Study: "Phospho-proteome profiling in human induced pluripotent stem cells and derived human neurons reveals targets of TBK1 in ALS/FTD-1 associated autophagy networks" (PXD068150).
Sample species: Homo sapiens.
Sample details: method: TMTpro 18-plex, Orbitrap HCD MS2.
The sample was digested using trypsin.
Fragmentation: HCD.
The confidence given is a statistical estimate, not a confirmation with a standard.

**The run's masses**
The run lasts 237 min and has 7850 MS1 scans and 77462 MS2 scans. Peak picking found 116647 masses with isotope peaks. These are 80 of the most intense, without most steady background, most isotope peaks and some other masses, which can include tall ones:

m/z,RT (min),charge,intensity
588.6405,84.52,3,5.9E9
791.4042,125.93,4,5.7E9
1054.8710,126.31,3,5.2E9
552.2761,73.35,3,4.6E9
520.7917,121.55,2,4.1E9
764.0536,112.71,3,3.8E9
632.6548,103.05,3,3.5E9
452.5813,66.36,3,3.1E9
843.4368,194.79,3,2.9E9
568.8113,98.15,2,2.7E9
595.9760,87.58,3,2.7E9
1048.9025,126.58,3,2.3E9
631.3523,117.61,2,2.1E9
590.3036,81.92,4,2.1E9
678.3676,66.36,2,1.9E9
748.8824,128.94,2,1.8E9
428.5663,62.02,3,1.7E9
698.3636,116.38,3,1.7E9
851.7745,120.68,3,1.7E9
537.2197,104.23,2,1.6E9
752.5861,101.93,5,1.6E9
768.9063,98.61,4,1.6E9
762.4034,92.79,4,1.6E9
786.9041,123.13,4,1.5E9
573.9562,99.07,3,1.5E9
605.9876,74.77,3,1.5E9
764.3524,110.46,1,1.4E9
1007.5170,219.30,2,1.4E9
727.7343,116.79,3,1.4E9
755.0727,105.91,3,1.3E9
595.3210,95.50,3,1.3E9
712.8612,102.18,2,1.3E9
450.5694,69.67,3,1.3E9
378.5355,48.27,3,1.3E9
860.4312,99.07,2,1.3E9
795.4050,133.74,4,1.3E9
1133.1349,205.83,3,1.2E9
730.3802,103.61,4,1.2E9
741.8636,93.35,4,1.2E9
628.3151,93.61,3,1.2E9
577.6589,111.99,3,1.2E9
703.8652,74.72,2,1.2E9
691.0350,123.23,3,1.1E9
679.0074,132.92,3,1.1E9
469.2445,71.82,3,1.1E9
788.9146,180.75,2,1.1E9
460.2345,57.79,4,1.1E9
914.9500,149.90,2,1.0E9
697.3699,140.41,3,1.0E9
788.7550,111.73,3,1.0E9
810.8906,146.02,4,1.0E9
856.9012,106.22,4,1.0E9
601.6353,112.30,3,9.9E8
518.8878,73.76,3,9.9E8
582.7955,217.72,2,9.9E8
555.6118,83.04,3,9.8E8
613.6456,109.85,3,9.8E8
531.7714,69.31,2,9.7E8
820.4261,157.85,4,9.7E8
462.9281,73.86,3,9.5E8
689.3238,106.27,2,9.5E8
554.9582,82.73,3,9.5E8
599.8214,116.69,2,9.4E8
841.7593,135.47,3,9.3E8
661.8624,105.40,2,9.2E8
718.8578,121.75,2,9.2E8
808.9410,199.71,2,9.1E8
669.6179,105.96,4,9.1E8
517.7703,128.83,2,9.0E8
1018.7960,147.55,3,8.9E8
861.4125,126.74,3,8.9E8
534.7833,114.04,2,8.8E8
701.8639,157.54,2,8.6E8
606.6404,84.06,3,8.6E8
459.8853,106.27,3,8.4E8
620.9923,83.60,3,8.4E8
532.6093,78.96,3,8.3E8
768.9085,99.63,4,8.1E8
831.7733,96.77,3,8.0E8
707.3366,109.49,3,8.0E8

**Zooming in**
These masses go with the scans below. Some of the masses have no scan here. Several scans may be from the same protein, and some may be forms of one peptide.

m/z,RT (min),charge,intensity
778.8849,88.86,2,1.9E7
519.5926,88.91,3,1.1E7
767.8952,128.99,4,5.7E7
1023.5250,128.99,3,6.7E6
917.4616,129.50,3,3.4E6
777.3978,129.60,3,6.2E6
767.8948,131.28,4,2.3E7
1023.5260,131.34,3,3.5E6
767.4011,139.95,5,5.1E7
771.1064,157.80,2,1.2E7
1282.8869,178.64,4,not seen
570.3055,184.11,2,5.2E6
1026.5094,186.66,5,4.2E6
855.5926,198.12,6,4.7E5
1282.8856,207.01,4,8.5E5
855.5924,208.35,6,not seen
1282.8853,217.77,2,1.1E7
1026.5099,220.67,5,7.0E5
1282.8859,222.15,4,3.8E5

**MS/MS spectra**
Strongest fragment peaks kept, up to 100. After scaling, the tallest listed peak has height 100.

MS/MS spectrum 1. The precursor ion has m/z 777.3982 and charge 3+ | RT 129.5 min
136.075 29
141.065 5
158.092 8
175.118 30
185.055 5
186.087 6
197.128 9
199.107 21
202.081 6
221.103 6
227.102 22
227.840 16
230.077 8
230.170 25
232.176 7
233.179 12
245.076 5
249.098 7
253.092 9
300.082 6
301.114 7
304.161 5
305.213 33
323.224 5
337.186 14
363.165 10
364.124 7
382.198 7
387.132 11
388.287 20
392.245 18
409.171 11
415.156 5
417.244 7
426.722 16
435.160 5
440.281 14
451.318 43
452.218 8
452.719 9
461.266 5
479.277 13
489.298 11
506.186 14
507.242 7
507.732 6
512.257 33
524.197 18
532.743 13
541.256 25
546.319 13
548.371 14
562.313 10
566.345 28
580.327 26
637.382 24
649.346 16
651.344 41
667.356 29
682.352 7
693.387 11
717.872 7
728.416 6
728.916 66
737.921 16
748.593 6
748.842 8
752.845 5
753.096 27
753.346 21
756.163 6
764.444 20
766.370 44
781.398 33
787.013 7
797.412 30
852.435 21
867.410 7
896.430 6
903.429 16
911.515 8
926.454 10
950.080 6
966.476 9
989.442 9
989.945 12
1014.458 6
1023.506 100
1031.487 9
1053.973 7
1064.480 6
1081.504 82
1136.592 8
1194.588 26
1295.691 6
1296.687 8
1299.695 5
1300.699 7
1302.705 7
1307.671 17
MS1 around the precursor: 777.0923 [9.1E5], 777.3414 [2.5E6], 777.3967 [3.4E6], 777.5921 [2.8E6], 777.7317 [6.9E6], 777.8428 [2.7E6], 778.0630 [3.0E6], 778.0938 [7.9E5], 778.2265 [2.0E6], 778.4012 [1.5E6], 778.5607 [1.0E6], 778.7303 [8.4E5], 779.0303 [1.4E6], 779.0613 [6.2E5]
Best candidate: (+304.21)-SSTSNANDIIPEC(+57.02)ADK(+304.21)
Assignment confidence: 99%
Protein: Ras GTPase-activating-like protein IQGAP2 (IQGAP2, Q13576)
Assignments: {"1023.506": "y6", "1081.504": "b8", "451.318": "y1", "512.257": "y6++", "305.213": "intact tag", "781.398": "b5", "797.412": "y4", "667.356": "b4", "566.345": "y2", "580.327": "b3", "1194.588": "b9", "637.382": "y3", "852.435": "b6", "392.245": "b1", "1307.671": "b10", "649.346": "b4-H2O", "479.277": "b2", "387.132": "PEC(+57.02) internal", "562.313": "b3-H2O", "926.454": "y5", "966.476": "b7", "1136.592": "y7", "301.114": "AND internal", "867.410": "y13-NH3++", "1064.480": "b8-NH3", "461.266": "b2-H2O", "415.156": "NAND internal"}

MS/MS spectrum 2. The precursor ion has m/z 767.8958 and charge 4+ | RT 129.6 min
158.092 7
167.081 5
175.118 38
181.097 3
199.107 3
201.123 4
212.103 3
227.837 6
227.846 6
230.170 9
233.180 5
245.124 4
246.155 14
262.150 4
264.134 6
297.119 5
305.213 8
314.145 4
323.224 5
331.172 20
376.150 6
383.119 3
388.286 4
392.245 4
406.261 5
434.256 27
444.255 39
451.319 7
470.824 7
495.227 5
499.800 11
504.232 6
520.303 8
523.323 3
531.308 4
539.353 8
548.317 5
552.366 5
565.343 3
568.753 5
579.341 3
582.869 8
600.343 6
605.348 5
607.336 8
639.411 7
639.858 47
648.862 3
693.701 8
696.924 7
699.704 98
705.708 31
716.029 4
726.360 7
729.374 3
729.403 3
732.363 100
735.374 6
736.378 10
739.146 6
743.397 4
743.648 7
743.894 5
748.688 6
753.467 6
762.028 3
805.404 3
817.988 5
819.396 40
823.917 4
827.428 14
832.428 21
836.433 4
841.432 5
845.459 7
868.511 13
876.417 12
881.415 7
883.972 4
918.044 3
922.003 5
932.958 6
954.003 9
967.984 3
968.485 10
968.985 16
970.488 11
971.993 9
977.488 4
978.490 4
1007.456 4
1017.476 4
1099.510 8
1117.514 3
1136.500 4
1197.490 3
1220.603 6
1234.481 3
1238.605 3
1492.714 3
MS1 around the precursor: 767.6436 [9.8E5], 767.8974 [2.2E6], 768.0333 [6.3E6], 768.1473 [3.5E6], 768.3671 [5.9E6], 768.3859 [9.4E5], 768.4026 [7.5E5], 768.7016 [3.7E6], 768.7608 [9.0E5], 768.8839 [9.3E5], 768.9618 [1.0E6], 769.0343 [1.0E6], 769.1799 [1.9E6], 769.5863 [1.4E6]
Best candidate: (+304.21)-SQSES(+79.97)SDEVTELDLSHGK(+304.21)K(+304.21)
Assignment confidence: 50%
Also possible: (+304.21)-SQSESS(+79.97)DEVTELDLSHGK(+304.21)K(+304.21), probability 35%
Positional isomers that this scan does not fully resolve.
Protein: C2 domain-containing protein 5 (C2CD5, Q86YS7)
Assignments (first sequence): {"868.511": "y10++", "736.378": "b4", "539.353": "y4++", "305.213": "intact tag", "520.303": "b2", "582.869": "y5++", "607.336": "b3", "451.319": "y1", "639.411": "y6++", "743.648": "precursor-H3PO4++++ 13C", "470.824": "y3++", "696.924": "y7++", "753.467": "y8++", "817.988": "y9++", "743.894": "precursor-H3PO4++++ 13C2", "392.245": "b1", "1136.500": "b8-H3PO4", "1007.456": "b7-H3PO4", "743.397": "precursor-H3PO4++++", "918.044": "y11++", "805.404": "b5-H3PO4", "579.341": "y10+++", "1234.481": "b8"}

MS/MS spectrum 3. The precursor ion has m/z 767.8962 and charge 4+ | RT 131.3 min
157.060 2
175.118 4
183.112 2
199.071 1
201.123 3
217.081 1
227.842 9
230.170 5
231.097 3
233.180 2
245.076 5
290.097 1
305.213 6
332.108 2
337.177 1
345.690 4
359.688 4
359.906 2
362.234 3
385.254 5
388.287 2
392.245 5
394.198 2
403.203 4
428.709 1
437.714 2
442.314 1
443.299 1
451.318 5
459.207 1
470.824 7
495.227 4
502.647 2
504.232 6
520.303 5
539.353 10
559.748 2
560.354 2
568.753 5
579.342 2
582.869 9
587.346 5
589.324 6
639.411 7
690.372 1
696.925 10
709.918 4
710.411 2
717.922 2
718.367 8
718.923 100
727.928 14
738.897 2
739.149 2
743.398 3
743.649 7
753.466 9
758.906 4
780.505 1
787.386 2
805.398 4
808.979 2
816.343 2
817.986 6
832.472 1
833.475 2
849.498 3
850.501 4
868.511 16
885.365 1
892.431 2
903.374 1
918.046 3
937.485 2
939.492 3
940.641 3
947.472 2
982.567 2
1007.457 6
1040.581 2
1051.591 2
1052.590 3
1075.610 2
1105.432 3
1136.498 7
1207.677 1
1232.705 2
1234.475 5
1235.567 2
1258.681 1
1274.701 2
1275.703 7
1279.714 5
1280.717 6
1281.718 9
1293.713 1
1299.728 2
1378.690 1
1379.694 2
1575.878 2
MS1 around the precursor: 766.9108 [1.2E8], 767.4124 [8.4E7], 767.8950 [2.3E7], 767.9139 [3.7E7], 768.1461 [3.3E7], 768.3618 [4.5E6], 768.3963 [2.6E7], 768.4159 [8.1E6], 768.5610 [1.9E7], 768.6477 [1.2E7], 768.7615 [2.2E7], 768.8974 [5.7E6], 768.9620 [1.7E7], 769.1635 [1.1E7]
Best candidate: (+304.21)-SQS(+79.97)ESSDEVTELDLSHGK(+304.21)K(+304.21)
Assignment confidence: 99%
Protein: C2 domain-containing protein 5 (C2CD5, Q86YS7)
Assignments: {"868.511": "y10++", "696.925": "y7++", "539.353": "y4++", "753.466": "y8++", "582.869": "y5++", "718.367": "b4-H3PO4", "639.411": "y6++", "743.649": "precursor-H3PO4++++ 13C", "470.824": "y3++", "1136.498": "b8-H3PO4", "817.986": "y9++", "1007.457": "b7-H3PO4", "589.324": "b3-H3PO4", "305.213": "intact tag", "520.303": "b2", "392.245": "b1", "451.318": "y1", "1234.475": "b8", "805.398": "b5-H3PO4", "743.398": "precursor-H3PO4++++", "1105.432": "b7", "918.046": "y11++", "940.641": "y3", "892.431": "b6-H3PO4", "359.906": "y4+++", "982.567": "y12++", "1235.567": "b9-H3PO4", "502.647": "y8+++", "816.343": "b4", "579.342": "y10+++", "332.108": "SDE internal", "808.979": "y9-H2O++", "459.207": "EVTE internal", "885.365": "b5-H2O", "442.314": "y2++", "903.374": "b5", "290.097": "SSD internal"}

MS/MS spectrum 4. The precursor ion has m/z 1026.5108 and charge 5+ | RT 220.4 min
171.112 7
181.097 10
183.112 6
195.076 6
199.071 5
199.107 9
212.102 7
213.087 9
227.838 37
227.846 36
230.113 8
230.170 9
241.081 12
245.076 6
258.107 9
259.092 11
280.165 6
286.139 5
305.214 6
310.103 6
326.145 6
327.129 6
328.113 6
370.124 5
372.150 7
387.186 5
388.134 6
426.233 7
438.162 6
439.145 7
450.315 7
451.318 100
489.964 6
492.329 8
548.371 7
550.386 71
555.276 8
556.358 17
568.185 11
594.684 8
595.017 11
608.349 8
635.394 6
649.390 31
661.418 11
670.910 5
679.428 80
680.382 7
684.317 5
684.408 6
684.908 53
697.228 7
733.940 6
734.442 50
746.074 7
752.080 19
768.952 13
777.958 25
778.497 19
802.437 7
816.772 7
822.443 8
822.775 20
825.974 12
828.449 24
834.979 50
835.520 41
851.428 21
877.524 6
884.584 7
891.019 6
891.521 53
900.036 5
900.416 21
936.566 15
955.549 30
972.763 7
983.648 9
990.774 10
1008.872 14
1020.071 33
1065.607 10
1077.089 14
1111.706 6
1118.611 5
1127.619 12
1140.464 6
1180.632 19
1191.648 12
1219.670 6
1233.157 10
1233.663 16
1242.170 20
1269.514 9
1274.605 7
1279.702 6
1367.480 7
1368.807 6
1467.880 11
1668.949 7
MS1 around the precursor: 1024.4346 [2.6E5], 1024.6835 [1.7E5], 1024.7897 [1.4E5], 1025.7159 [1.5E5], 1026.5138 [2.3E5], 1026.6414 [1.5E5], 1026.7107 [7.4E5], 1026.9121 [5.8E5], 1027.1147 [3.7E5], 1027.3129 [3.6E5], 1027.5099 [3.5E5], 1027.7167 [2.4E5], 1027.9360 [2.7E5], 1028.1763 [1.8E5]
Best candidate: (+304.21)-FK(+304.21)VQGEAVSNIQENTQTPTVQEES(+79.97)EEEEVDETGVEVK(+304.21)
Assignment confidence: 65%
Also possible: (+304.21)-FK(+304.21)VQGEAVSNIQENTQTPT(+79.97)VQEESEEEEVDETGVEVK(+304.21), probability 25%; (+304.21)-FK(+304.21)VQGEAVSNIQENTQT(+79.97)PTVQEESEEEEVDETGVEVK(+304.21), probability 5%
Positional isomers that this scan does not fully resolve.
Protein: Nascent polypeptide-associated complex subunit alpha, muscle-specific form (NACA, E9PAV3)
Assignments (first sequence): {"451.318": "y1", "679.428": "y3", "550.386": "y2", "891.521": "b11++", "684.908": "b7++", "734.442": "b8++", "834.979": "b10++", "835.520": "y5", "1020.071": "b13++", "649.390": "b6++", "955.549": "b12++", "777.958": "b9++", "1242.170": "b17++", "778.497": "y4", "1180.632": "y8", "556.358": "b4++", "1233.663": "b17-NH3++", "936.566": "y6", "1077.089": "b14++", "768.952": "b9-H2O++", "241.081": "EE-H2O internal", "1191.648": "b16++", "1127.619": "b15++", "825.974": "b10-H2O++", "661.418": "y3-H2O", "259.092": "EE internal", "1467.880": "b8", "181.097": "TP-H2O internal", "1065.607": "y7", "1233.157": "b17-H2O++", "983.648": "b3", "258.107": "QE internal", "199.107": "TP internal", "230.113": "TQ internal", "492.329": "b3++", "555.276": "PTVQE internal", "426.233": "PTVQ internal", "372.150": "QEN internal", "1668.949": "b10", "212.102": "TQ-H2O internal", "1274.605": "y20-H3PO4++", "171.112": "AV internal", "884.584": "b2", "245.076": "DE internal", "1368.807": "b7", "1111.706": "b4", "388.134": "EEE internal", "1279.702": "y9", "305.214": "intact tag", "387.186": "EAVS internal", "370.124": "EEE-H2O internal", "684.317": "PTVQEE internal", "286.139": "GVE internal", "1118.611": "b15-H2O++"}

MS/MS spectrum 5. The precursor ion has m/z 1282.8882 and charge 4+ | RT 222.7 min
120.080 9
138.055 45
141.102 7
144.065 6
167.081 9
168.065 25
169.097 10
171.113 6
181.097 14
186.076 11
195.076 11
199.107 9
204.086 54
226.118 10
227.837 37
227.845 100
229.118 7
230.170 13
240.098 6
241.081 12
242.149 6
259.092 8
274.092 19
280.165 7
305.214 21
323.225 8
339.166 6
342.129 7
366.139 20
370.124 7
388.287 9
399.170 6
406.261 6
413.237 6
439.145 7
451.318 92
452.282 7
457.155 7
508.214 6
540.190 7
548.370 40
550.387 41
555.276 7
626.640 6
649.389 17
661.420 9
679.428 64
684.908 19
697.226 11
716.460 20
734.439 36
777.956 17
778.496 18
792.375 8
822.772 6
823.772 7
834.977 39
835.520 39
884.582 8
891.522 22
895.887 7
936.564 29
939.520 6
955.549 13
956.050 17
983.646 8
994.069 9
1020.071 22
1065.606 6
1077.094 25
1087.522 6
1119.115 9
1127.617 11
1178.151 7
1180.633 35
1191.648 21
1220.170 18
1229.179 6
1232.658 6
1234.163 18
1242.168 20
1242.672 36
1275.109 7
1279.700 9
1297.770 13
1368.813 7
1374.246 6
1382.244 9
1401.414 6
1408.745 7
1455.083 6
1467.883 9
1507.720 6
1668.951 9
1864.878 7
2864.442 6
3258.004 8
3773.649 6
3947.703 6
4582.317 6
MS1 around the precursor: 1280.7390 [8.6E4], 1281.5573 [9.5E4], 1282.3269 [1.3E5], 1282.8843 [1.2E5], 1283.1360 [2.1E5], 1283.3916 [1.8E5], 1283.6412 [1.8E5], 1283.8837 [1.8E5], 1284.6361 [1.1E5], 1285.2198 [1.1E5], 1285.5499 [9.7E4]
Best candidate: (+304.21)-FK(+304.21)VQGEAVSNIQENTQTPTVQEES(+79.97)EEEEVDETGVEVK(+304.21)
Assignment confidence: 75%
Also possible: (+304.21)-FK(+304.21)VQGEAVSNIQENTQTPT(+79.97)VQEESEEEEVDETGVEVK(+304.21), probability 20%
Positional isomers that this scan does not fully resolve.
Protein: Nascent polypeptide-associated complex subunit alpha, muscle-specific form (NACA, E9PAV3)
Assignments (first sequence): {"451.318": "y1", "679.428": "y3", "550.387": "y2", "835.520": "y5", "834.977": "b10++", "734.439": "b8++", "1242.672": "b17++ 13C", "1180.633": "y8", "936.564": "y6", "1077.094": "b14++", "1020.071": "b13++", "891.522": "b11++", "305.214": "intact tag", "1191.648": "b16++", "1242.168": "b17++", "684.908": "b7++", "778.496": "y4", "777.956": "b9++", "956.050": "b12++ 13C", "649.389": "b6++", "181.097": "TP-H2O internal", "1297.770": "b6", "955.549": "b12++", "241.081": "EE-H2O internal", "1127.617": "b15++", "1467.883": "b8", "120.080": "imm(F)", "661.420": "y3-H2O", "1668.951": "b10", "1382.244": "b20-NH3++", "199.107": "TP internal", "1279.700": "y9", "259.092": "EE internal", "884.582": "b2", "983.646": "b3", "555.276": "PTVQE internal", "452.282": "b1", "1368.813": "b7", "229.118": "EV internal", "1864.878": "y14-H3PO4", "1408.745": "y10", "171.113": "AV internal", "242.149": "IQ internal", "1065.606": "y7"}

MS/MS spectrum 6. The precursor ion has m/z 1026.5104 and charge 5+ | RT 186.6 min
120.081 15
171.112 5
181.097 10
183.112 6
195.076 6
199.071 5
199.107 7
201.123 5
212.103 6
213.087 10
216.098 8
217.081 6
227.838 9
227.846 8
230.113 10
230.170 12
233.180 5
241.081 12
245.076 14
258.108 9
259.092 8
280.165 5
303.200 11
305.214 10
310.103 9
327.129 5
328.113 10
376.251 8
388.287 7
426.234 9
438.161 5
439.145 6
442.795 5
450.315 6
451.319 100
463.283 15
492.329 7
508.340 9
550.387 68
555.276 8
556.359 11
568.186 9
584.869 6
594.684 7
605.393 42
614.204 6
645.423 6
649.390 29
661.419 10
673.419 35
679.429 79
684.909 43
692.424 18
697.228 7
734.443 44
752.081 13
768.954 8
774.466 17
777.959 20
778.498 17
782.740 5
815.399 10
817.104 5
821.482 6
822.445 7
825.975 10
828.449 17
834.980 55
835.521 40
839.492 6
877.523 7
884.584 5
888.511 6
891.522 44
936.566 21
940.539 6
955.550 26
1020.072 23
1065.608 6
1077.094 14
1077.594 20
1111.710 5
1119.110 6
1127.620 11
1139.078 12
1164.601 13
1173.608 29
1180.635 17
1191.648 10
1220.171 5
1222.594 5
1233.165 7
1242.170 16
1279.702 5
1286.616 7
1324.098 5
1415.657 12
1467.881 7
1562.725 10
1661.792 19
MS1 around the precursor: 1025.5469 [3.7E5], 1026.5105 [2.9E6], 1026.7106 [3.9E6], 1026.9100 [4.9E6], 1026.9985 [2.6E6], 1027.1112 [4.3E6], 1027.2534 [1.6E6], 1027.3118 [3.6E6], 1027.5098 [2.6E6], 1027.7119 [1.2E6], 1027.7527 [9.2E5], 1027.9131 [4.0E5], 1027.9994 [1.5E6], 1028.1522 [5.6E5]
Best candidate: (+304.21)-FK(+304.21)VQGEAVSNIQENTQTPTVQEES(+79.97)EEEEVDETGVEVK(+304.21)
Assignment confidence: 50%
Also possible: (+304.21)-FK(+304.21)VQGEAVSNIQENTQT(+79.97)PTVQEESEEEEVDETGVEVK(+304.21), probability 30%; (+304.21)-FK(+304.21)VQGEAVSNIQENTQTPT(+79.97)VQEESEEEEVDETGVEVK(+304.21), probability 20%
Positional isomers that this scan does not fully resolve.
Protein: Nascent polypeptide-associated complex subunit alpha, muscle-specific form (NACA, E9PAV3)
Assignments (first sequence): {"451.319": "y1", "679.429": "y3", "550.387": "y2", "834.980": "b10++", "891.522": "b11++", "734.443": "b8++", "684.909": "b7++", "835.521": "y5", "649.390": "b6++", "955.550": "b12++", "1020.072": "b13++", "936.566": "y6", "1077.594": "b14++ 13C", "777.959": "b9++", "778.498": "y4", "1180.635": "y8", "1242.170": "b17++", "120.081": "imm(F)", "1077.094": "b14++", "245.076": "DE internal", "241.081": "EE-H2O internal", "1127.620": "b15++", "556.359": "b4++", "305.214": "intact tag", "825.975": "b10-H2O++", "181.097": "TP-H2O internal", "661.419": "y3-H2O", "1191.648": "b16++", "230.113": "TQ internal", "258.108": "QE internal", "426.234": "PTVQ internal", "216.098": "NT internal", "768.954": "b9-H2O++", "259.092": "EE internal", "555.276": "PTVQE internal", "1467.881": "b8", "199.107": "TP internal", "1233.165": "b17-H2O++", "492.329": "b3++", "1065.608": "y7", "212.103": "TQ-H2O internal", "584.869": "b5++", "217.081": "DE-CO internal", "1119.110": "b15-NH3++", "183.112": "TV-H2O internal", "1279.702": "y9", "442.795": "b2++", "171.112": "AV internal", "1111.710": "b4", "884.584": "b2", "201.123": "TV internal"}

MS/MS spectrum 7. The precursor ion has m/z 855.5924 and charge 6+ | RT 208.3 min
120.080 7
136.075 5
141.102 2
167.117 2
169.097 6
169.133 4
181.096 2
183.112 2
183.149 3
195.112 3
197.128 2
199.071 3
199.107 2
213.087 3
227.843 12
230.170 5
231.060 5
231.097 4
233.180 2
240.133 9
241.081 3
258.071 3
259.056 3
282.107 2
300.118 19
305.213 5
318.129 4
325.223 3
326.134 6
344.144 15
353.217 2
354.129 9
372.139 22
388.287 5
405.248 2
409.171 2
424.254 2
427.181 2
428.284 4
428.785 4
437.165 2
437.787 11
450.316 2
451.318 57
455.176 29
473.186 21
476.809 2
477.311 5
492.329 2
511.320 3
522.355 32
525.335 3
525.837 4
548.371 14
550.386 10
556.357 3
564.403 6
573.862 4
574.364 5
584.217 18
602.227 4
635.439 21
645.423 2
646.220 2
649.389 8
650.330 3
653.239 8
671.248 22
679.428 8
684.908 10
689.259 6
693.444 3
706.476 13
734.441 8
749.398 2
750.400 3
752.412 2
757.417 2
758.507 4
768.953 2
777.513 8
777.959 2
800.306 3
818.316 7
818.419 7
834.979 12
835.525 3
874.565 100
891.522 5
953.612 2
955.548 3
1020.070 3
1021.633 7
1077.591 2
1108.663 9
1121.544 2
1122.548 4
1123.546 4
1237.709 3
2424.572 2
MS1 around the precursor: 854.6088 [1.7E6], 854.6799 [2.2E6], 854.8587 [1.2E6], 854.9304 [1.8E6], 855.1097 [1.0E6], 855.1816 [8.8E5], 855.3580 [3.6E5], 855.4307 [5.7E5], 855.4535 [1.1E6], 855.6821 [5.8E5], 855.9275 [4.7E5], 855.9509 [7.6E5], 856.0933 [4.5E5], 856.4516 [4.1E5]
Best candidate: (+304.21)-FK(+304.21)VQGEAVSNIQENTQT(+79.97)PTVQEESEEEEVDETGVEVK(+304.21)
Assignment confidence: 35%
Also possible: (+304.21)-FK(+304.21)VQGEAVSNIQENTQTPTVQEESEEEEVDET(+79.97)GVEVK(+304.21), probability 20%; (+304.21)-FK(+304.21)VQGEAVSNIQENTQTPTVQEES(+79.97)EEEEVDETGVEVK(+304.21), probability 20%; (+304.21)-FK(+304.21)VQGEAVSNIQENTQTPT(+79.97)VQEESEEEEVDETGVEVK(+304.21), probability 10%
Positional isomers that this scan does not fully resolve.
Protein: Nascent polypeptide-associated complex subunit alpha, muscle-specific form (NACA, E9PAV3), if the peptide is right
Assignments (first sequence): {"451.318": "y1", "834.979": "b10++", "550.386": "y2", "684.908": "b7++", "734.441": "b8++", "679.428": "y3", "649.389": "b6++", "120.080": "imm(F)", "305.213": "intact tag", "891.522": "b11++", "835.525": "y5", "955.548": "b12++", "1020.070": "b13++", "556.357": "b4++", "777.959": "b9++", "492.329": "b3++", "768.953": "b9-H2O++"}

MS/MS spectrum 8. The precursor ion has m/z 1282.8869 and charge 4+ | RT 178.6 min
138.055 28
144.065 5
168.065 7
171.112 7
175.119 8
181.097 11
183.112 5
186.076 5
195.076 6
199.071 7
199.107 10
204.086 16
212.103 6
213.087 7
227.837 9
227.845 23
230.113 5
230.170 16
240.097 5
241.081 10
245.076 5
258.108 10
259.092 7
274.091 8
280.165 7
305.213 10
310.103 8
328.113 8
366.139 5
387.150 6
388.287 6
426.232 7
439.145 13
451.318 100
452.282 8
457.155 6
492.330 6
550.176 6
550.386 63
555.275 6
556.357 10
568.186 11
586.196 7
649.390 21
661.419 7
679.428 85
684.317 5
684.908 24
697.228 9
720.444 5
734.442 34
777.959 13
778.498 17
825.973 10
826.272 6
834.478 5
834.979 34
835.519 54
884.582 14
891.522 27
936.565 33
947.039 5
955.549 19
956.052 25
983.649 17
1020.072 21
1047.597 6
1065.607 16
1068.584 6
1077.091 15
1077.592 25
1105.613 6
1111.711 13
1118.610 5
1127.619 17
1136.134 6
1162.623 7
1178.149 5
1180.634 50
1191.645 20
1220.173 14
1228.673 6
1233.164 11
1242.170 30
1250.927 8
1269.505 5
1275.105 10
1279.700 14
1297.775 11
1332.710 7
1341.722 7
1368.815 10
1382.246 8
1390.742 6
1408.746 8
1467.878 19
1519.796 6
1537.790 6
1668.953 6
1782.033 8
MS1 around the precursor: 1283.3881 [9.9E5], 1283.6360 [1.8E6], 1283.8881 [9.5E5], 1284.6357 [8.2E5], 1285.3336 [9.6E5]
Best candidate: (+304.21)-FK(+304.21)VQGEAVSNIQENTQTPTVQEES(+79.97)EEEEVDETGVEVK(+304.21)
Assignment confidence: 50%
Also possible: (+304.21)-FK(+304.21)VQGEAVSNIQENTQT(+79.97)PTVQEESEEEEVDETGVEVK(+304.21), probability 30%; (+304.21)-FK(+304.21)VQGEAVSNIQENTQTPT(+79.97)VQEESEEEEVDETGVEVK(+304.21), probability 20%
Positional isomers that this scan does not fully resolve.
Protein: Nascent polypeptide-associated complex subunit alpha, muscle-specific form (NACA, E9PAV3)
Assignments (first sequence): {"451.318": "y1", "679.428": "y3", "550.386": "y2", "835.519": "y5", "1180.634": "y8", "734.442": "b8++", "834.979": "b10++", "936.565": "y6", "1242.170": "b17++", "891.522": "b11++", "1077.592": "b14++ 13C", "956.052": "b12++ 13C", "684.908": "b7++", "1020.072": "b13++", "649.390": "b6++", "1191.645": "b16++", "1467.878": "b8", "955.549": "b12++", "778.498": "y4", "983.649": "b3", "1127.619": "b15++", "1065.607": "y7", "1077.091": "b14++", "884.582": "b2", "1279.700": "y9", "1111.711": "b4", "777.959": "b9++", "1233.164": "b17-H2O++", "1297.775": "b6", "181.097": "TP-H2O internal", "556.357": "b4++", "241.081": "EE-H2O internal", "305.213": "intact tag", "1368.815": "b7", "258.108": "QE internal", "825.973": "b10-H2O++", "199.107": "TP internal", "1408.746": "y10", "1782.033": "b11", "1382.246": "b20-NH3++", "452.282": "b1", "259.092": "EE internal", "661.419": "y3-H2O", "1332.710": "b19-NH3++", "171.112": "AV internal", "426.232": "PTVQ internal", "1162.623": "y8-H2O", "1537.790": "y11", "492.330": "b3++", "387.150": "QEE internal", "212.103": "TQ-H2O internal", "1390.742": "b20++", "1047.597": "y7-H2O", "555.275": "PTVQE internal", "1668.953": "b10", "1068.584": "b14-NH3++", "230.113": "TQ internal", "245.076": "DE internal", "240.097": "QE-H2O internal", "1118.610": "b15-H2O++", "947.039": "b12-NH3++", "684.317": "PTVQEE internal"}

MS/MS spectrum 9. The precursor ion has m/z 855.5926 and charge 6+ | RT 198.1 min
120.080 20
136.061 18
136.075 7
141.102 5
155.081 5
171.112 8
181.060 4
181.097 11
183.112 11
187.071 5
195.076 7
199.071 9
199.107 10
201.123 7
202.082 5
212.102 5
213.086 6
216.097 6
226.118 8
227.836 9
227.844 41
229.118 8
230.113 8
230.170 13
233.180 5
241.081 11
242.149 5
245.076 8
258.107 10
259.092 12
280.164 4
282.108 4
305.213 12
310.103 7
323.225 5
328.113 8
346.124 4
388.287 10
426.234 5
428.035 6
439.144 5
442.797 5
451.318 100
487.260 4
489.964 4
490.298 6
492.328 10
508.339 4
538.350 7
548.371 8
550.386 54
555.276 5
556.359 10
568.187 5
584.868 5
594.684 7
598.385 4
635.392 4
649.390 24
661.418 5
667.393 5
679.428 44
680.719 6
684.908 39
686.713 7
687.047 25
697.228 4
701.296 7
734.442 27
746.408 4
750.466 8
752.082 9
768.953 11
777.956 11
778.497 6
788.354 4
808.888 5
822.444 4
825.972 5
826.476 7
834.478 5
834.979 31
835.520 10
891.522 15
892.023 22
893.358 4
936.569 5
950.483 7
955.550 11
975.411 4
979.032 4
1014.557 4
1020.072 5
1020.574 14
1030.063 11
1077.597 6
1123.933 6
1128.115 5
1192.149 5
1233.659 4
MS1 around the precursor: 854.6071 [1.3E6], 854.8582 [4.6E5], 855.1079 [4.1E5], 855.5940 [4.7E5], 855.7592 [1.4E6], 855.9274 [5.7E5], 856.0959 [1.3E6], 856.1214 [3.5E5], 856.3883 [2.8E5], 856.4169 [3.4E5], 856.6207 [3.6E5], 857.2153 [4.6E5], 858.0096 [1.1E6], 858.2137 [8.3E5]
Best candidate: (+304.21)-FK(+304.21)VQGEAVSNIQENTQT(+79.97)PTVQEESEEEEVDETGVEVK(+304.21)
Assignment confidence: 50%
Also possible: (+304.21)-FK(+304.21)VQGEAVSNIQENTQTPTVQEES(+79.97)EEEEVDETGVEVK(+304.21), probability 20%; (+304.21)-FK(+304.21)VQGEAVSNIQENTQTPT(+79.97)VQEESEEEEVDETGVEVK(+304.21), probability 10%; (+304.21)-FK(+304.21)VQGEAVSNIQENT(+79.97)QTPTVQEESEEEEVDETGVEVK(+304.21), probability 10%
Positional isomers that this scan does not fully resolve.
Protein: Nascent polypeptide-associated complex subunit alpha, muscle-specific form (NACA, E9PAV3)
Assignments (first sequence): {"451.318": "y1", "550.386": "y2", "679.428": "y3", "684.908": "b7++", "834.979": "b10++", "734.442": "b8++", "649.390": "b6++", "892.023": "b11++ 13C", "120.080": "imm(F)", "891.522": "b11++", "305.213": "intact tag", "259.092": "EE internal", "955.550": "b12++", "183.112": "TV-H2O internal", "777.956": "b9++", "241.081": "EE-H2O internal", "768.953": "b9-H2O++", "181.097": "PT-H2O internal", "199.107": "PT internal", "492.328": "b3++", "835.520": "y5", "556.359": "b4++", "258.107": "QE internal", "171.112": "AV internal", "328.113": "EES-H2O internal", "245.076": "DE internal", "230.113": "TQ internal", "229.118": "EV internal", "826.476": "b10-H2O++ 13C", "201.123": "TV internal", "778.497": "y4", "216.097": "NT internal", "426.234": "PTVQ internal", "661.418": "y3-H2O", "212.102": "TQ-H2O internal", "242.149": "IQ internal", "187.071": "GE internal", "442.797": "b2++", "936.569": "y6", "584.868": "b5++", "202.082": "SN internal", "555.276": "PTVQE internal", "825.972": "b10-H2O++", "1020.072": "b13++", "346.124": "EES internal"}

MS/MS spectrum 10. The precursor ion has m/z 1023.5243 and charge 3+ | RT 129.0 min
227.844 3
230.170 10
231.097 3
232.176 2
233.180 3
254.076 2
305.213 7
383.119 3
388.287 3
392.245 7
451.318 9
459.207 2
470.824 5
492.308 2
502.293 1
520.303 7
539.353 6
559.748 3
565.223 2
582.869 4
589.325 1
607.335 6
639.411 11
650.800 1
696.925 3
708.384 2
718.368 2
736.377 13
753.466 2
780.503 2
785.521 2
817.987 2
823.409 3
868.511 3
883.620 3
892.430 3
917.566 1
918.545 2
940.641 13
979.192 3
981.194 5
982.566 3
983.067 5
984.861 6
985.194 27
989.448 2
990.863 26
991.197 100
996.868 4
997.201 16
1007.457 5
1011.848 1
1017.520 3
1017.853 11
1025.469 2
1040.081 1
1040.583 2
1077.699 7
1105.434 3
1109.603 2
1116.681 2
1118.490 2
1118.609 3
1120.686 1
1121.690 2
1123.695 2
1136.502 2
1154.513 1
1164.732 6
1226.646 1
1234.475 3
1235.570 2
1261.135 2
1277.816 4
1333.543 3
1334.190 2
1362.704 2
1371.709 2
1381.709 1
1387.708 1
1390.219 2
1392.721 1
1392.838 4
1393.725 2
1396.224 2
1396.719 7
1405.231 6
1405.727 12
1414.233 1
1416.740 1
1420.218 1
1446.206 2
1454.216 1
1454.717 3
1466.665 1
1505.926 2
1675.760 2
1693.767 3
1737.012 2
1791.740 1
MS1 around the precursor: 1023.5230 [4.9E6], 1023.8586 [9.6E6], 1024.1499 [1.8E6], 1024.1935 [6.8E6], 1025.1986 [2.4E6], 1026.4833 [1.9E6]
The same neutral mass as scan 3, in a different charge state, but 2 min earlier. A modification may sit on another residue here, which would move the fragments between the two sites. Recurring here: scan 3's y4++, y5++, y6++, y7++, y8++, y9++, y10++ and y12++.
Best candidate: (+304.21)-SQSESS(+79.97)DEVTELDLSHGK(+304.21)K(+304.21)
Assignment confidence: 90%
Also possible: (+304.21)-SQSES(+79.97)SDEVTELDLSHGK(+304.21)K(+304.21), probability 5%
Positional isomers that this scan does not fully resolve.
Protein: C2 domain-containing protein 5 (C2CD5, Q86YS7)
Assignments (first sequence): {"990.863": "precursor-H3PO4+++", "940.641": "y3", "736.377": "b4", "1017.853": "precursor-NH3+++", "639.411": "y6++", "451.318": "y1", "305.213": "intact tag", "520.303": "b2", "392.245": "b1", "1077.699": "y4", "1164.732": "y5", "539.353": "y4++", "607.335": "b3", "983.067": "y12++ 13C", "1007.457": "b7-H3PO4", "470.824": "y3++", "582.869": "y5++", "1392.838": "y7", "1277.816": "y6", "892.430": "b6-H3PO4", "823.409": "b5", "696.925": "y7++", "868.511": "y10++", "1693.767": "b13-H3PO4", "982.566": "y12++", "1017.520": "precursor-H2O+++", "883.620": "y2", "1333.543": "b9", "1234.475": "b8", "1105.434": "b7", "753.466": "y8++", "708.384": "a4", "1505.926": "y8", "1136.502": "b8-H3PO4", "1040.583": "y13++ 13C", "1235.570": "b9-H3PO4", "817.987": "y9++", "492.308": "a2", "718.368": "b4-H2O", "459.207": "EVTE internal", "1791.740": "b13", "589.325": "b3-H2O", "1040.081": "y13++", "502.293": "b2-H2O"}

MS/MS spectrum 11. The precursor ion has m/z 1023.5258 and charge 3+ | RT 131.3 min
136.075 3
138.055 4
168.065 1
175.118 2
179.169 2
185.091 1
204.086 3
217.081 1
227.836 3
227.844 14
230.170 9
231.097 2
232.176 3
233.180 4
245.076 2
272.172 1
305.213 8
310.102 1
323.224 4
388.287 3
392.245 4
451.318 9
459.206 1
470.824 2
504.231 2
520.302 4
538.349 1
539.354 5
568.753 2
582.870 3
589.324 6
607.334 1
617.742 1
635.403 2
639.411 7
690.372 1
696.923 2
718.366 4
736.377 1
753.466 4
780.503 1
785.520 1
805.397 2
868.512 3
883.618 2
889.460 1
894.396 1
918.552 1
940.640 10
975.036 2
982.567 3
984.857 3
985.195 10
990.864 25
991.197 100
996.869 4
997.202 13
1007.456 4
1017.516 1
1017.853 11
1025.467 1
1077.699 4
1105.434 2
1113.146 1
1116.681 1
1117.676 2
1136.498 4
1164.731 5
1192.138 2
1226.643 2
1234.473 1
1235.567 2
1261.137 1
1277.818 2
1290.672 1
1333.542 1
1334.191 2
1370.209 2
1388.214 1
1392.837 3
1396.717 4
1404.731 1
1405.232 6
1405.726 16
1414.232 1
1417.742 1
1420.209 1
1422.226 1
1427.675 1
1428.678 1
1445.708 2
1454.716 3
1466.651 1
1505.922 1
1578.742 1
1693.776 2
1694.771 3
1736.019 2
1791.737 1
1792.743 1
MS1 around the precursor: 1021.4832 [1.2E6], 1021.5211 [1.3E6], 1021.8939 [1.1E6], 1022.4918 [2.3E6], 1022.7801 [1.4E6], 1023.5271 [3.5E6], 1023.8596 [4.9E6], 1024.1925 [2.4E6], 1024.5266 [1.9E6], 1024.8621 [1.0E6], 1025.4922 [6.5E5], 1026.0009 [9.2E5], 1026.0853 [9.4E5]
The same neutral mass as scan 3, at another charge and at about the same time. A modification may sit on another residue here, which would move the fragments between the two sites. The peaks in common include that scan's y3++, y4++, y5++, y6++, y7++, y8++, y10++ and y12++.
Best candidate: (+304.21)-SQSES(+79.97)SDEVTELDLSHGK(+304.21)K(+304.21)
Assignment confidence: 75%
Also possible: (+304.21)-SQSESS(+79.97)DEVTELDLSHGK(+304.21)K(+304.21), probability 20%
Positional isomers that this scan does not fully resolve.
Protein: C2 domain-containing protein 5 (C2CD5, Q86YS7)
Assignments (first sequence): {"990.864": "precursor-H3PO4+++", "1017.853": "precursor-NH3+++", "940.640": "y3", "451.318": "y1", "305.213": "intact tag", "639.411": "y6++", "589.324": "b3-H2O", "539.354": "y4++", "1164.731": "y5", "1007.456": "b7-H3PO4", "718.366": "b4-H2O", "392.245": "b1", "1136.498": "b8-H3PO4", "1077.699": "y4", "520.302": "b2", "753.466": "y8++", "1392.837": "y7", "982.567": "y12++", "582.870": "y5++", "1694.771": "b13-H3PO4 13C", "868.512": "y10++", "470.824": "y3++", "696.923": "y7++", "1693.776": "b13-H3PO4", "1277.818": "y6", "1235.567": "b9-H3PO4", "883.618": "y2", "1105.434": "b7", "805.397": "b5-H3PO4", "1736.019": "y10", "1792.743": "b13 13C", "459.206": "EVTE internal", "1333.542": "b9", "1234.473": "b8", "607.334": "b3", "1505.922": "y8", "1578.742": "b12-H3PO4", "1791.737": "b13", "736.377": "b4", "1017.516": "precursor-H2O+++"}

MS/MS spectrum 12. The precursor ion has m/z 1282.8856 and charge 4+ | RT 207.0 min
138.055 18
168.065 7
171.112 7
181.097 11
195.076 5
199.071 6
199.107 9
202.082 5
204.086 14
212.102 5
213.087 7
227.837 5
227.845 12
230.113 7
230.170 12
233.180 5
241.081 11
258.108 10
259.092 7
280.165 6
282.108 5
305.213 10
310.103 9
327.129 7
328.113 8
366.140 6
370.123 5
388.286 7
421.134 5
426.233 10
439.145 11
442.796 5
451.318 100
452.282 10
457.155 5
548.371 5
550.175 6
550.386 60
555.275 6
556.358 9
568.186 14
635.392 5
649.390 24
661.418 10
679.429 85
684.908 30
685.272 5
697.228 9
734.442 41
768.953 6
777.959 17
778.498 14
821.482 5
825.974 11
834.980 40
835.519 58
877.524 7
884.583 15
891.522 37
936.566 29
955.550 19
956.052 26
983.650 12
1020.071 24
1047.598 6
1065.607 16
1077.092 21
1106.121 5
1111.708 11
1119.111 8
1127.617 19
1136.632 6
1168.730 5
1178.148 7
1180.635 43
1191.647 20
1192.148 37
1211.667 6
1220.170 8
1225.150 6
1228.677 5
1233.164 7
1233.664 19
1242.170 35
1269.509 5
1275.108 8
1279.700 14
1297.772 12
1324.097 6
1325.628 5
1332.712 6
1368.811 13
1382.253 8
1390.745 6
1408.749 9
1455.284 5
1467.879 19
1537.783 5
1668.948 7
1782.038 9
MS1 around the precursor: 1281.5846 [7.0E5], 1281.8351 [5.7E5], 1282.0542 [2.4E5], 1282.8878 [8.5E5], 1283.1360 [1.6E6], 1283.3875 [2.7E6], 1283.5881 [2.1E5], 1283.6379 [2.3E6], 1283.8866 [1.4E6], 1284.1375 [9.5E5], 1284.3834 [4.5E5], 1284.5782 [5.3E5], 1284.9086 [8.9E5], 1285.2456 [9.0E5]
Best candidate: (+304.21)-FK(+304.21)VQGEAVSNIQENTQTPTVQEES(+79.97)EEEEVDETGVEVK(+304.21)
Assignment confidence: 60%
Also possible: (+304.21)-FK(+304.21)VQGEAVSNIQENTQT(+79.97)PTVQEESEEEEVDETGVEVK(+304.21), probability 20%; (+304.21)-FK(+304.21)VQGEAVSNIQENTQTPT(+79.97)VQEESEEEEVDETGVEVK(+304.21), probability 15%
Positional isomers that this scan does not fully resolve.
Protein: Nascent polypeptide-associated complex subunit alpha, muscle-specific form (NACA, E9PAV3)
Assignments (first sequence): {"451.318": "y1", "679.429": "y3", "550.386": "y2", "835.519": "y5", "1180.635": "y8", "734.442": "b8++", "834.980": "b10++", "891.522": "b11++", "1192.148": "b16++ 13C", "1242.170": "b17++", "684.908": "b7++", "936.566": "y6", "956.052": "b12++ 13C", "649.390": "b6++", "1020.071": "b13++", "1077.092": "b14++", "1191.647": "b16++", "1233.664": "b17-NH3++", "955.550": "b12++", "1127.617": "b15++", "1467.879": "b8", "777.959": "b9++", "1065.607": "y7", "884.583": "b2", "778.498": "y4", "1279.700": "y9", "1368.811": "b7", "983.650": "b3", "1297.772": "b6", "181.097": "TP-H2O internal", "1111.708": "b4", "241.081": "EE-H2O internal", "825.974": "b10-H2O++", "258.108": "QE internal", "305.213": "intact tag", "452.282": "b1", "426.233": "PTVQ internal", "661.418": "y3-H2O", "556.358": "b4++", "1782.038": "b11", "1408.749": "y10", "199.107": "TP internal", "1119.111": "b15-NH3++", "259.092": "EE internal", "230.113": "TQ internal", "1668.948": "b10", "1233.164": "b17-H2O++", "171.112": "AV internal", "1047.598": "y7-H2O", "555.275": "PTVQE internal", "768.953": "b9-H2O++", "1332.712": "b19-NH3++", "1390.745": "b20++", "212.102": "TQ-H2O internal", "1537.783": "y11", "1168.730": "b5", "442.796": "b2++", "202.082": "SN internal"}

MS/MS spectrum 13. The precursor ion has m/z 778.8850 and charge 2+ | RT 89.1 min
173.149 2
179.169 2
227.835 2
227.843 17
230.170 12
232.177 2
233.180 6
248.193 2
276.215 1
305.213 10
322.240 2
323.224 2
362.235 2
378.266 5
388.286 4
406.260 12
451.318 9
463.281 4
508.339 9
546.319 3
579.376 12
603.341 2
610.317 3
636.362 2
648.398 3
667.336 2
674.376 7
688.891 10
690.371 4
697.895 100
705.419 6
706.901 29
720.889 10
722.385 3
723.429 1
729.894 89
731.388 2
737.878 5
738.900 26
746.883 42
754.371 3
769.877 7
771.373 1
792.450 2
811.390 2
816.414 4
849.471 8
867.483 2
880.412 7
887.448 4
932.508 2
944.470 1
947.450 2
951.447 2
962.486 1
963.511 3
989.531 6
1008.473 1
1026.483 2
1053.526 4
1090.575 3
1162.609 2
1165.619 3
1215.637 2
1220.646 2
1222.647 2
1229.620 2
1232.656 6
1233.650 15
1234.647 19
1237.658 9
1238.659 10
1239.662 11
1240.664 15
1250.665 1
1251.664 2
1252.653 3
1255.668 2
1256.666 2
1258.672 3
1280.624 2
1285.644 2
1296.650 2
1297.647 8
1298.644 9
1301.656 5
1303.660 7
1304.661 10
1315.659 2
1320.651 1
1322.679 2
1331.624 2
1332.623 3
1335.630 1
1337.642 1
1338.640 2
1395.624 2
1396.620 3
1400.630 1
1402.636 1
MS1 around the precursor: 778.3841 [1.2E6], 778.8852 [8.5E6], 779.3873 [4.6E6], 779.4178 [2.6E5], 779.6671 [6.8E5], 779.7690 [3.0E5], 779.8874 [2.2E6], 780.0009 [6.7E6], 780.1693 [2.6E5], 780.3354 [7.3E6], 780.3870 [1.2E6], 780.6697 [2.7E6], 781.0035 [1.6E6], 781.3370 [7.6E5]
Best candidate: (+304.21)-TGM(+15.99)GSGS(+79.97)AGK(+304.21)
Assignment confidence: 99%
Protein: C2 domain-containing protein 5 (C2CD5, Q86YS7)
Assignments: {"729.894": "precursor-H3PO4++", "746.883": "precursor-CH4SO++", "579.376": "y3", "406.260": "b1", "305.213": "intact tag", "508.339": "y2", "451.318": "y1", "849.471": "y7-H3PO4", "769.877": "precursor-H2O++", "880.412": "b7-H3PO4", "705.419": "y5-H3PO4", "378.266": "a1", "690.371": "b5-CH4SO", "463.281": "b2", "1053.526": "y9-H3PO4", "546.319": "b3-CH4SO", "648.398": "y4-H3PO4", "610.317": "b3", "754.371": "b5", "603.341": "b4-CH4SO", "951.447": "b8-H3PO4", "947.450": "y7", "792.450": "y6-H3PO4", "811.390": "b6", "667.336": "b4", "1008.473": "b9-H3PO4"}

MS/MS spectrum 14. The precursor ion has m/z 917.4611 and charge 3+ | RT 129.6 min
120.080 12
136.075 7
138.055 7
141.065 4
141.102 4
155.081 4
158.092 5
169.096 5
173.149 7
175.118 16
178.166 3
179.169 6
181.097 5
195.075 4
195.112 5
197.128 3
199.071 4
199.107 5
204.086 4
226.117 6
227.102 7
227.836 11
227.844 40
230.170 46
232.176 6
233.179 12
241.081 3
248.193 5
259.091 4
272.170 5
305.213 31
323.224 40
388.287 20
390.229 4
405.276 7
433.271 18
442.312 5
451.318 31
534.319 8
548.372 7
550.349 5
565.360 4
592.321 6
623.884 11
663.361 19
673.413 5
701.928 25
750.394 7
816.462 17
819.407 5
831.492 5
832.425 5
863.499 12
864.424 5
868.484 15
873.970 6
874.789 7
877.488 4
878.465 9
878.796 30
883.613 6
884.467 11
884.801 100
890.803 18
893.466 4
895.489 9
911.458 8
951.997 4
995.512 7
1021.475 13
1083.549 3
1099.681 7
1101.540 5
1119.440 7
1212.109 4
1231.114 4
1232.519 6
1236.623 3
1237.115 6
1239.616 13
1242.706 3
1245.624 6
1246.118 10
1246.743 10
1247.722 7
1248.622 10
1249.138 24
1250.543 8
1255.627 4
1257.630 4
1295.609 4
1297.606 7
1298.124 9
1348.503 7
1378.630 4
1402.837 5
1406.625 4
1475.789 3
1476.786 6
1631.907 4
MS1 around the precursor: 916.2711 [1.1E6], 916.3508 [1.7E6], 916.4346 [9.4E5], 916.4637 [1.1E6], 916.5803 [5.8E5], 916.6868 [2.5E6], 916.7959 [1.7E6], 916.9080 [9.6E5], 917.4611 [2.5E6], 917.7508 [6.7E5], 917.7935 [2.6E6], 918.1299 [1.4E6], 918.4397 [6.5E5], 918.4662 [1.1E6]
Best candidate: (+304.21)-QTESS(+79.97)SDGGDGVFSEK(+304.21)K(+304.21)
Assignment confidence: 75%
Also possible: (+304.21)-QTESSS(+79.97)DGGDGVFSEK(+304.21)K(+304.21), probability 20%
Positional isomers that this scan does not fully resolve.
Protein: Chromodomain-helicase-DNA-binding protein 6 (CHD6, Q8TD26)
Assignments (first sequence): {"884.801": "precursor-H3PO4+++", "305.213": "intact tag", "451.318": "y1", "701.928": "y7++", "663.361": "b3", "433.271": "b1", "816.462": "y10++", "1021.475": "b7-H3PO4", "120.080": "imm(F)", "623.884": "y5++", "1246.743": "y5", "911.458": "precursor-H2O+++", "534.319": "b2", "1250.543": "b10-H3PO4", "750.394": "b4", "405.276": "a1", "995.512": "y14-H3PO4++", "1099.681": "y4", "1348.503": "b10", "1119.440": "b7", "873.970": "y11++", "883.613": "y2", "550.349": "y4++", "442.312": "y2++", "1402.837": "y7", "819.407": "b5-H3PO4", "1101.540": "b16-H3PO4++", "673.413": "y6++", "951.997": "y13-H3PO4++", "1631.907": "y10", "1406.625": "b12-H3PO4"}

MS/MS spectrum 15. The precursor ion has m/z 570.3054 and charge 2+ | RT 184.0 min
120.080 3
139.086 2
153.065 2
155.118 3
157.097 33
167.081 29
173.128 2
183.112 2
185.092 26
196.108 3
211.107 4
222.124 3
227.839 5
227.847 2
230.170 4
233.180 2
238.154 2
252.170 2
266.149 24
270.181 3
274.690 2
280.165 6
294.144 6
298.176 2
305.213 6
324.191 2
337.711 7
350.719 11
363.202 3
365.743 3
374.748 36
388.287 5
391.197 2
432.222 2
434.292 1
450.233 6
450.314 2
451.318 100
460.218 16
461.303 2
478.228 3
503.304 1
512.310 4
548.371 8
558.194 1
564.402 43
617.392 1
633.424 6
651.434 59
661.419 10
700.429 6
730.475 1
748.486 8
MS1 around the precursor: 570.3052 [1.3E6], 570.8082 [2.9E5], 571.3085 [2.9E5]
Best candidate: (+42.01)-PAT(+79.97)PSLK(+304.21)
Assignment confidence: 99%
Protein: Nascent polypeptide-associated complex subunit alpha, muscle-specific form (NACA, E9PAV3) (or a close relative)
Assignments: {"451.318": "y1", "651.434": "y3", "564.402": "y2", "374.748": "y4++", "157.097": "PS-CO internal", "167.081": "PS-H2O internal", "185.092": "PS internal", "748.486": "y4", "280.165": "PSL-H2O internal", "633.424": "y3-H2O", "305.213": "intact tag", "294.144": "b3-H3PO4", "211.107": "b2", "365.743": "y4-H2O++", "478.228": "b5-H3PO4", "391.197": "b4-H3PO4", "183.112": "a2", "298.176": "PSL internal", "558.194": "b5-H2O", "730.475": "y4-H2O", "434.292": "y1-NH3"}

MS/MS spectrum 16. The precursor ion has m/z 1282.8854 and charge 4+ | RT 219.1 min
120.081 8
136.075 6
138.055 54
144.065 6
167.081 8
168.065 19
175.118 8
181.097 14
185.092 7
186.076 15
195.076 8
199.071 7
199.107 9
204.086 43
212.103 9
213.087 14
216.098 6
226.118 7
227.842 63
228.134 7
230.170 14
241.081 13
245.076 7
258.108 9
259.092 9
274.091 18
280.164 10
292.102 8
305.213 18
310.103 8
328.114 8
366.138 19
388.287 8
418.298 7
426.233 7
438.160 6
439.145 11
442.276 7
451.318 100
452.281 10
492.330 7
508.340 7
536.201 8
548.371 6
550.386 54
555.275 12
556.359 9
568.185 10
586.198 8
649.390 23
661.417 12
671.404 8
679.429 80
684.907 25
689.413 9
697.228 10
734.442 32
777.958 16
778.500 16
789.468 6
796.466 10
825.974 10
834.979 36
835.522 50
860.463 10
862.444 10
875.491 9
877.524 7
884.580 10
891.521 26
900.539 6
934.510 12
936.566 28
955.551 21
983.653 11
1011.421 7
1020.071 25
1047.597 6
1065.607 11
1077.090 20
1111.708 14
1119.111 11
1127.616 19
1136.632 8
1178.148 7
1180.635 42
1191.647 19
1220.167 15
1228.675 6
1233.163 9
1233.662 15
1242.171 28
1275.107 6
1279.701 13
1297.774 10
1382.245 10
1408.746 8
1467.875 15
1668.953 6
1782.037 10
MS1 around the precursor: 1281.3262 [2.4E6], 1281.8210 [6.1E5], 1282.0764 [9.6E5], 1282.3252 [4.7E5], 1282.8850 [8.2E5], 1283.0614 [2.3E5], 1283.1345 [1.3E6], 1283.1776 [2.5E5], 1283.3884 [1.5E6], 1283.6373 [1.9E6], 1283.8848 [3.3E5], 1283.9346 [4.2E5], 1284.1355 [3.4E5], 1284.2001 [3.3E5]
Best candidate: (+304.21)-FK(+304.21)VQGEAVSNIQENTQTPTVQEES(+79.97)EEEEVDETGVEVK(+304.21)
Assignment confidence: 45%
Also possible: (+304.21)-FK(+304.21)VQGEAVSNIQENTQT(+79.97)PTVQEESEEEEVDETGVEVK(+304.21), probability 30%; (+304.21)-FK(+304.21)VQGEAVSNIQENTQTPT(+79.97)VQEESEEEEVDETGVEVK(+304.21), probability 20%
Positional isomers that this scan does not fully resolve.
Protein: Nascent polypeptide-associated complex subunit alpha, muscle-specific form (NACA, E9PAV3)
Assignments (first sequence): {"451.318": "y1", "679.429": "y3", "550.386": "y2", "835.522": "y5", "1180.635": "y8", "834.979": "b10++", "734.442": "b8++", "936.566": "y6", "1242.171": "b17++", "891.521": "b11++", "684.907": "b7++", "1020.071": "b13++", "649.390": "b6++", "955.551": "b12++", "1077.090": "b14++", "1191.647": "b16++", "1127.616": "b15++", "305.213": "intact tag", "777.958": "b9++", "778.500": "y4", "1467.875": "b8", "1233.662": "b17-NH3++", "1111.708": "b4", "181.097": "TP-H2O internal", "241.081": "EE-H2O internal", "1279.701": "y9", "661.417": "y3-H2O", "555.275": "PTVQE internal", "1065.607": "y7", "983.653": "b3", "1119.111": "b15-NH3++", "1382.245": "b20-NH3++", "1297.774": "b6", "452.281": "b1", "884.580": "b2", "825.974": "b10-H2O++", "1782.037": "b11", "259.092": "EE internal", "556.359": "b4++", "258.108": "QE internal", "199.107": "TP internal", "1233.163": "b17-H2O++", "1408.746": "y10", "120.081": "imm(F)", "492.330": "b3++", "228.134": "VQ internal", "426.233": "PTVQ internal", "245.076": "DE internal", "1668.953": "b10", "1047.597": "y7-H2O", "216.098": "NT internal"}

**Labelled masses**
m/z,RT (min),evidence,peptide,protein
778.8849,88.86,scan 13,(+304.21)-TGM(+15.99)GSGS(+79.97)AGK(+304.21),C2CD5
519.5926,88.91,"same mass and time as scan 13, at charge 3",(+304.21)-TGM(+15.99)GSGS(+79.97)AGK(+304.21),C2CD5
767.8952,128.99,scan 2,(+304.21)-SQSES(+79.97)SDEVTELDLSHGK(+304.21)K(+304.21) (site uncertain),C2CD5
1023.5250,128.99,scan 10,(+304.21)-SQSESS(+79.97)DEVTELDLSHGK(+304.21)K(+304.21) (site uncertain),C2CD5
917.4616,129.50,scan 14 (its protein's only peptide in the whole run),(+304.21)-QTESS(+79.97)SDGGDGVFSEK(+304.21)K(+304.21) (site uncertain),CHD6 (rests on one peptide)
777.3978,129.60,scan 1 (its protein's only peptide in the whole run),(+304.21)-SSTSNANDIIPEC(+57.02)ADK(+304.21),IQGAP2 (rests on one peptide)
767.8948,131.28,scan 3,(+304.21)-SQS(+79.97)ESSDEVTELDLSHGK(+304.21)K(+304.21),C2CD5
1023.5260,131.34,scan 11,(+304.21)-SQSES(+79.97)SDEVTELDLSHGK(+304.21)K(+304.21) (site uncertain),C2CD5
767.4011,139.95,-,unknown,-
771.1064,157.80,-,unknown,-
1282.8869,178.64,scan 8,(+304.21)-FK(+304.21)VQGEAVSNIQENTQTPTVQEES(+79.97)EEEEVDETGVEVK(+304.21) (site uncertain),NACA
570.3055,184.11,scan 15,(+42.01)-PAT(+79.97)PSLK(+304.21),NACA (or a close relative)
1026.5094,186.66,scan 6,(+304.21)-FK(+304.21)VQGEAVSNIQENTQTPTVQEES(+79.97)EEEEVDETGVEVK(+304.21) (site uncertain),NACA
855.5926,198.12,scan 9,(+304.21)-FK(+304.21)VQGEAVSNIQENTQT(+79.97)PTVQEESEEEEVDETGVEVK(+304.21) (site uncertain),NACA
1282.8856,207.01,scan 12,(+304.21)-FK(+304.21)VQGEAVSNIQENTQTPTVQEES(+79.97)EEEEVDETGVEVK(+304.21) (site uncertain),NACA
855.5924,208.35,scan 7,(+304.21)-FK(+304.21)VQGEAVSNIQENTQT(+79.97)PTVQEESEEEEVDETGVEVK(+304.21) (only a guess),"NACA, if the peptide is right"
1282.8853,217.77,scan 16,(+304.21)-FK(+304.21)VQGEAVSNIQENTQTPTVQEES(+79.97)EEEEVDETGVEVK(+304.21) (site uncertain),NACA
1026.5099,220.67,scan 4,(+304.21)-FK(+304.21)VQGEAVSNIQENTQTPTVQEES(+79.97)EEEEVDETGVEVK(+304.21) (site uncertain),NACA
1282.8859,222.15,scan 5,(+304.21)-FK(+304.21)VQGEAVSNIQENTQTPTVQEES(+79.97)EEEEVDETGVEVK(+304.21) (site uncertain),NACA

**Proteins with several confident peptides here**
- Scans 2, 3, 10, 11 and 13: 2 peptides of C2 domain-containing protein 5 (C2CD5, Q86YS7). These scans cover residues 317-326 and 657-675 of its 1000 residues.
- Scans 4, 5, 6, 8, 9, 12, 15 and 16: 2 peptides of Nascent polypeptide-associated complex subunit alpha, muscle-specific form (NACA, E9PAV3). These scans cover residues 1071-1077 and 2006-2042 of its 2078 residues. 1 of the peptides could also come from a close relative. Scan 7 may belong here too.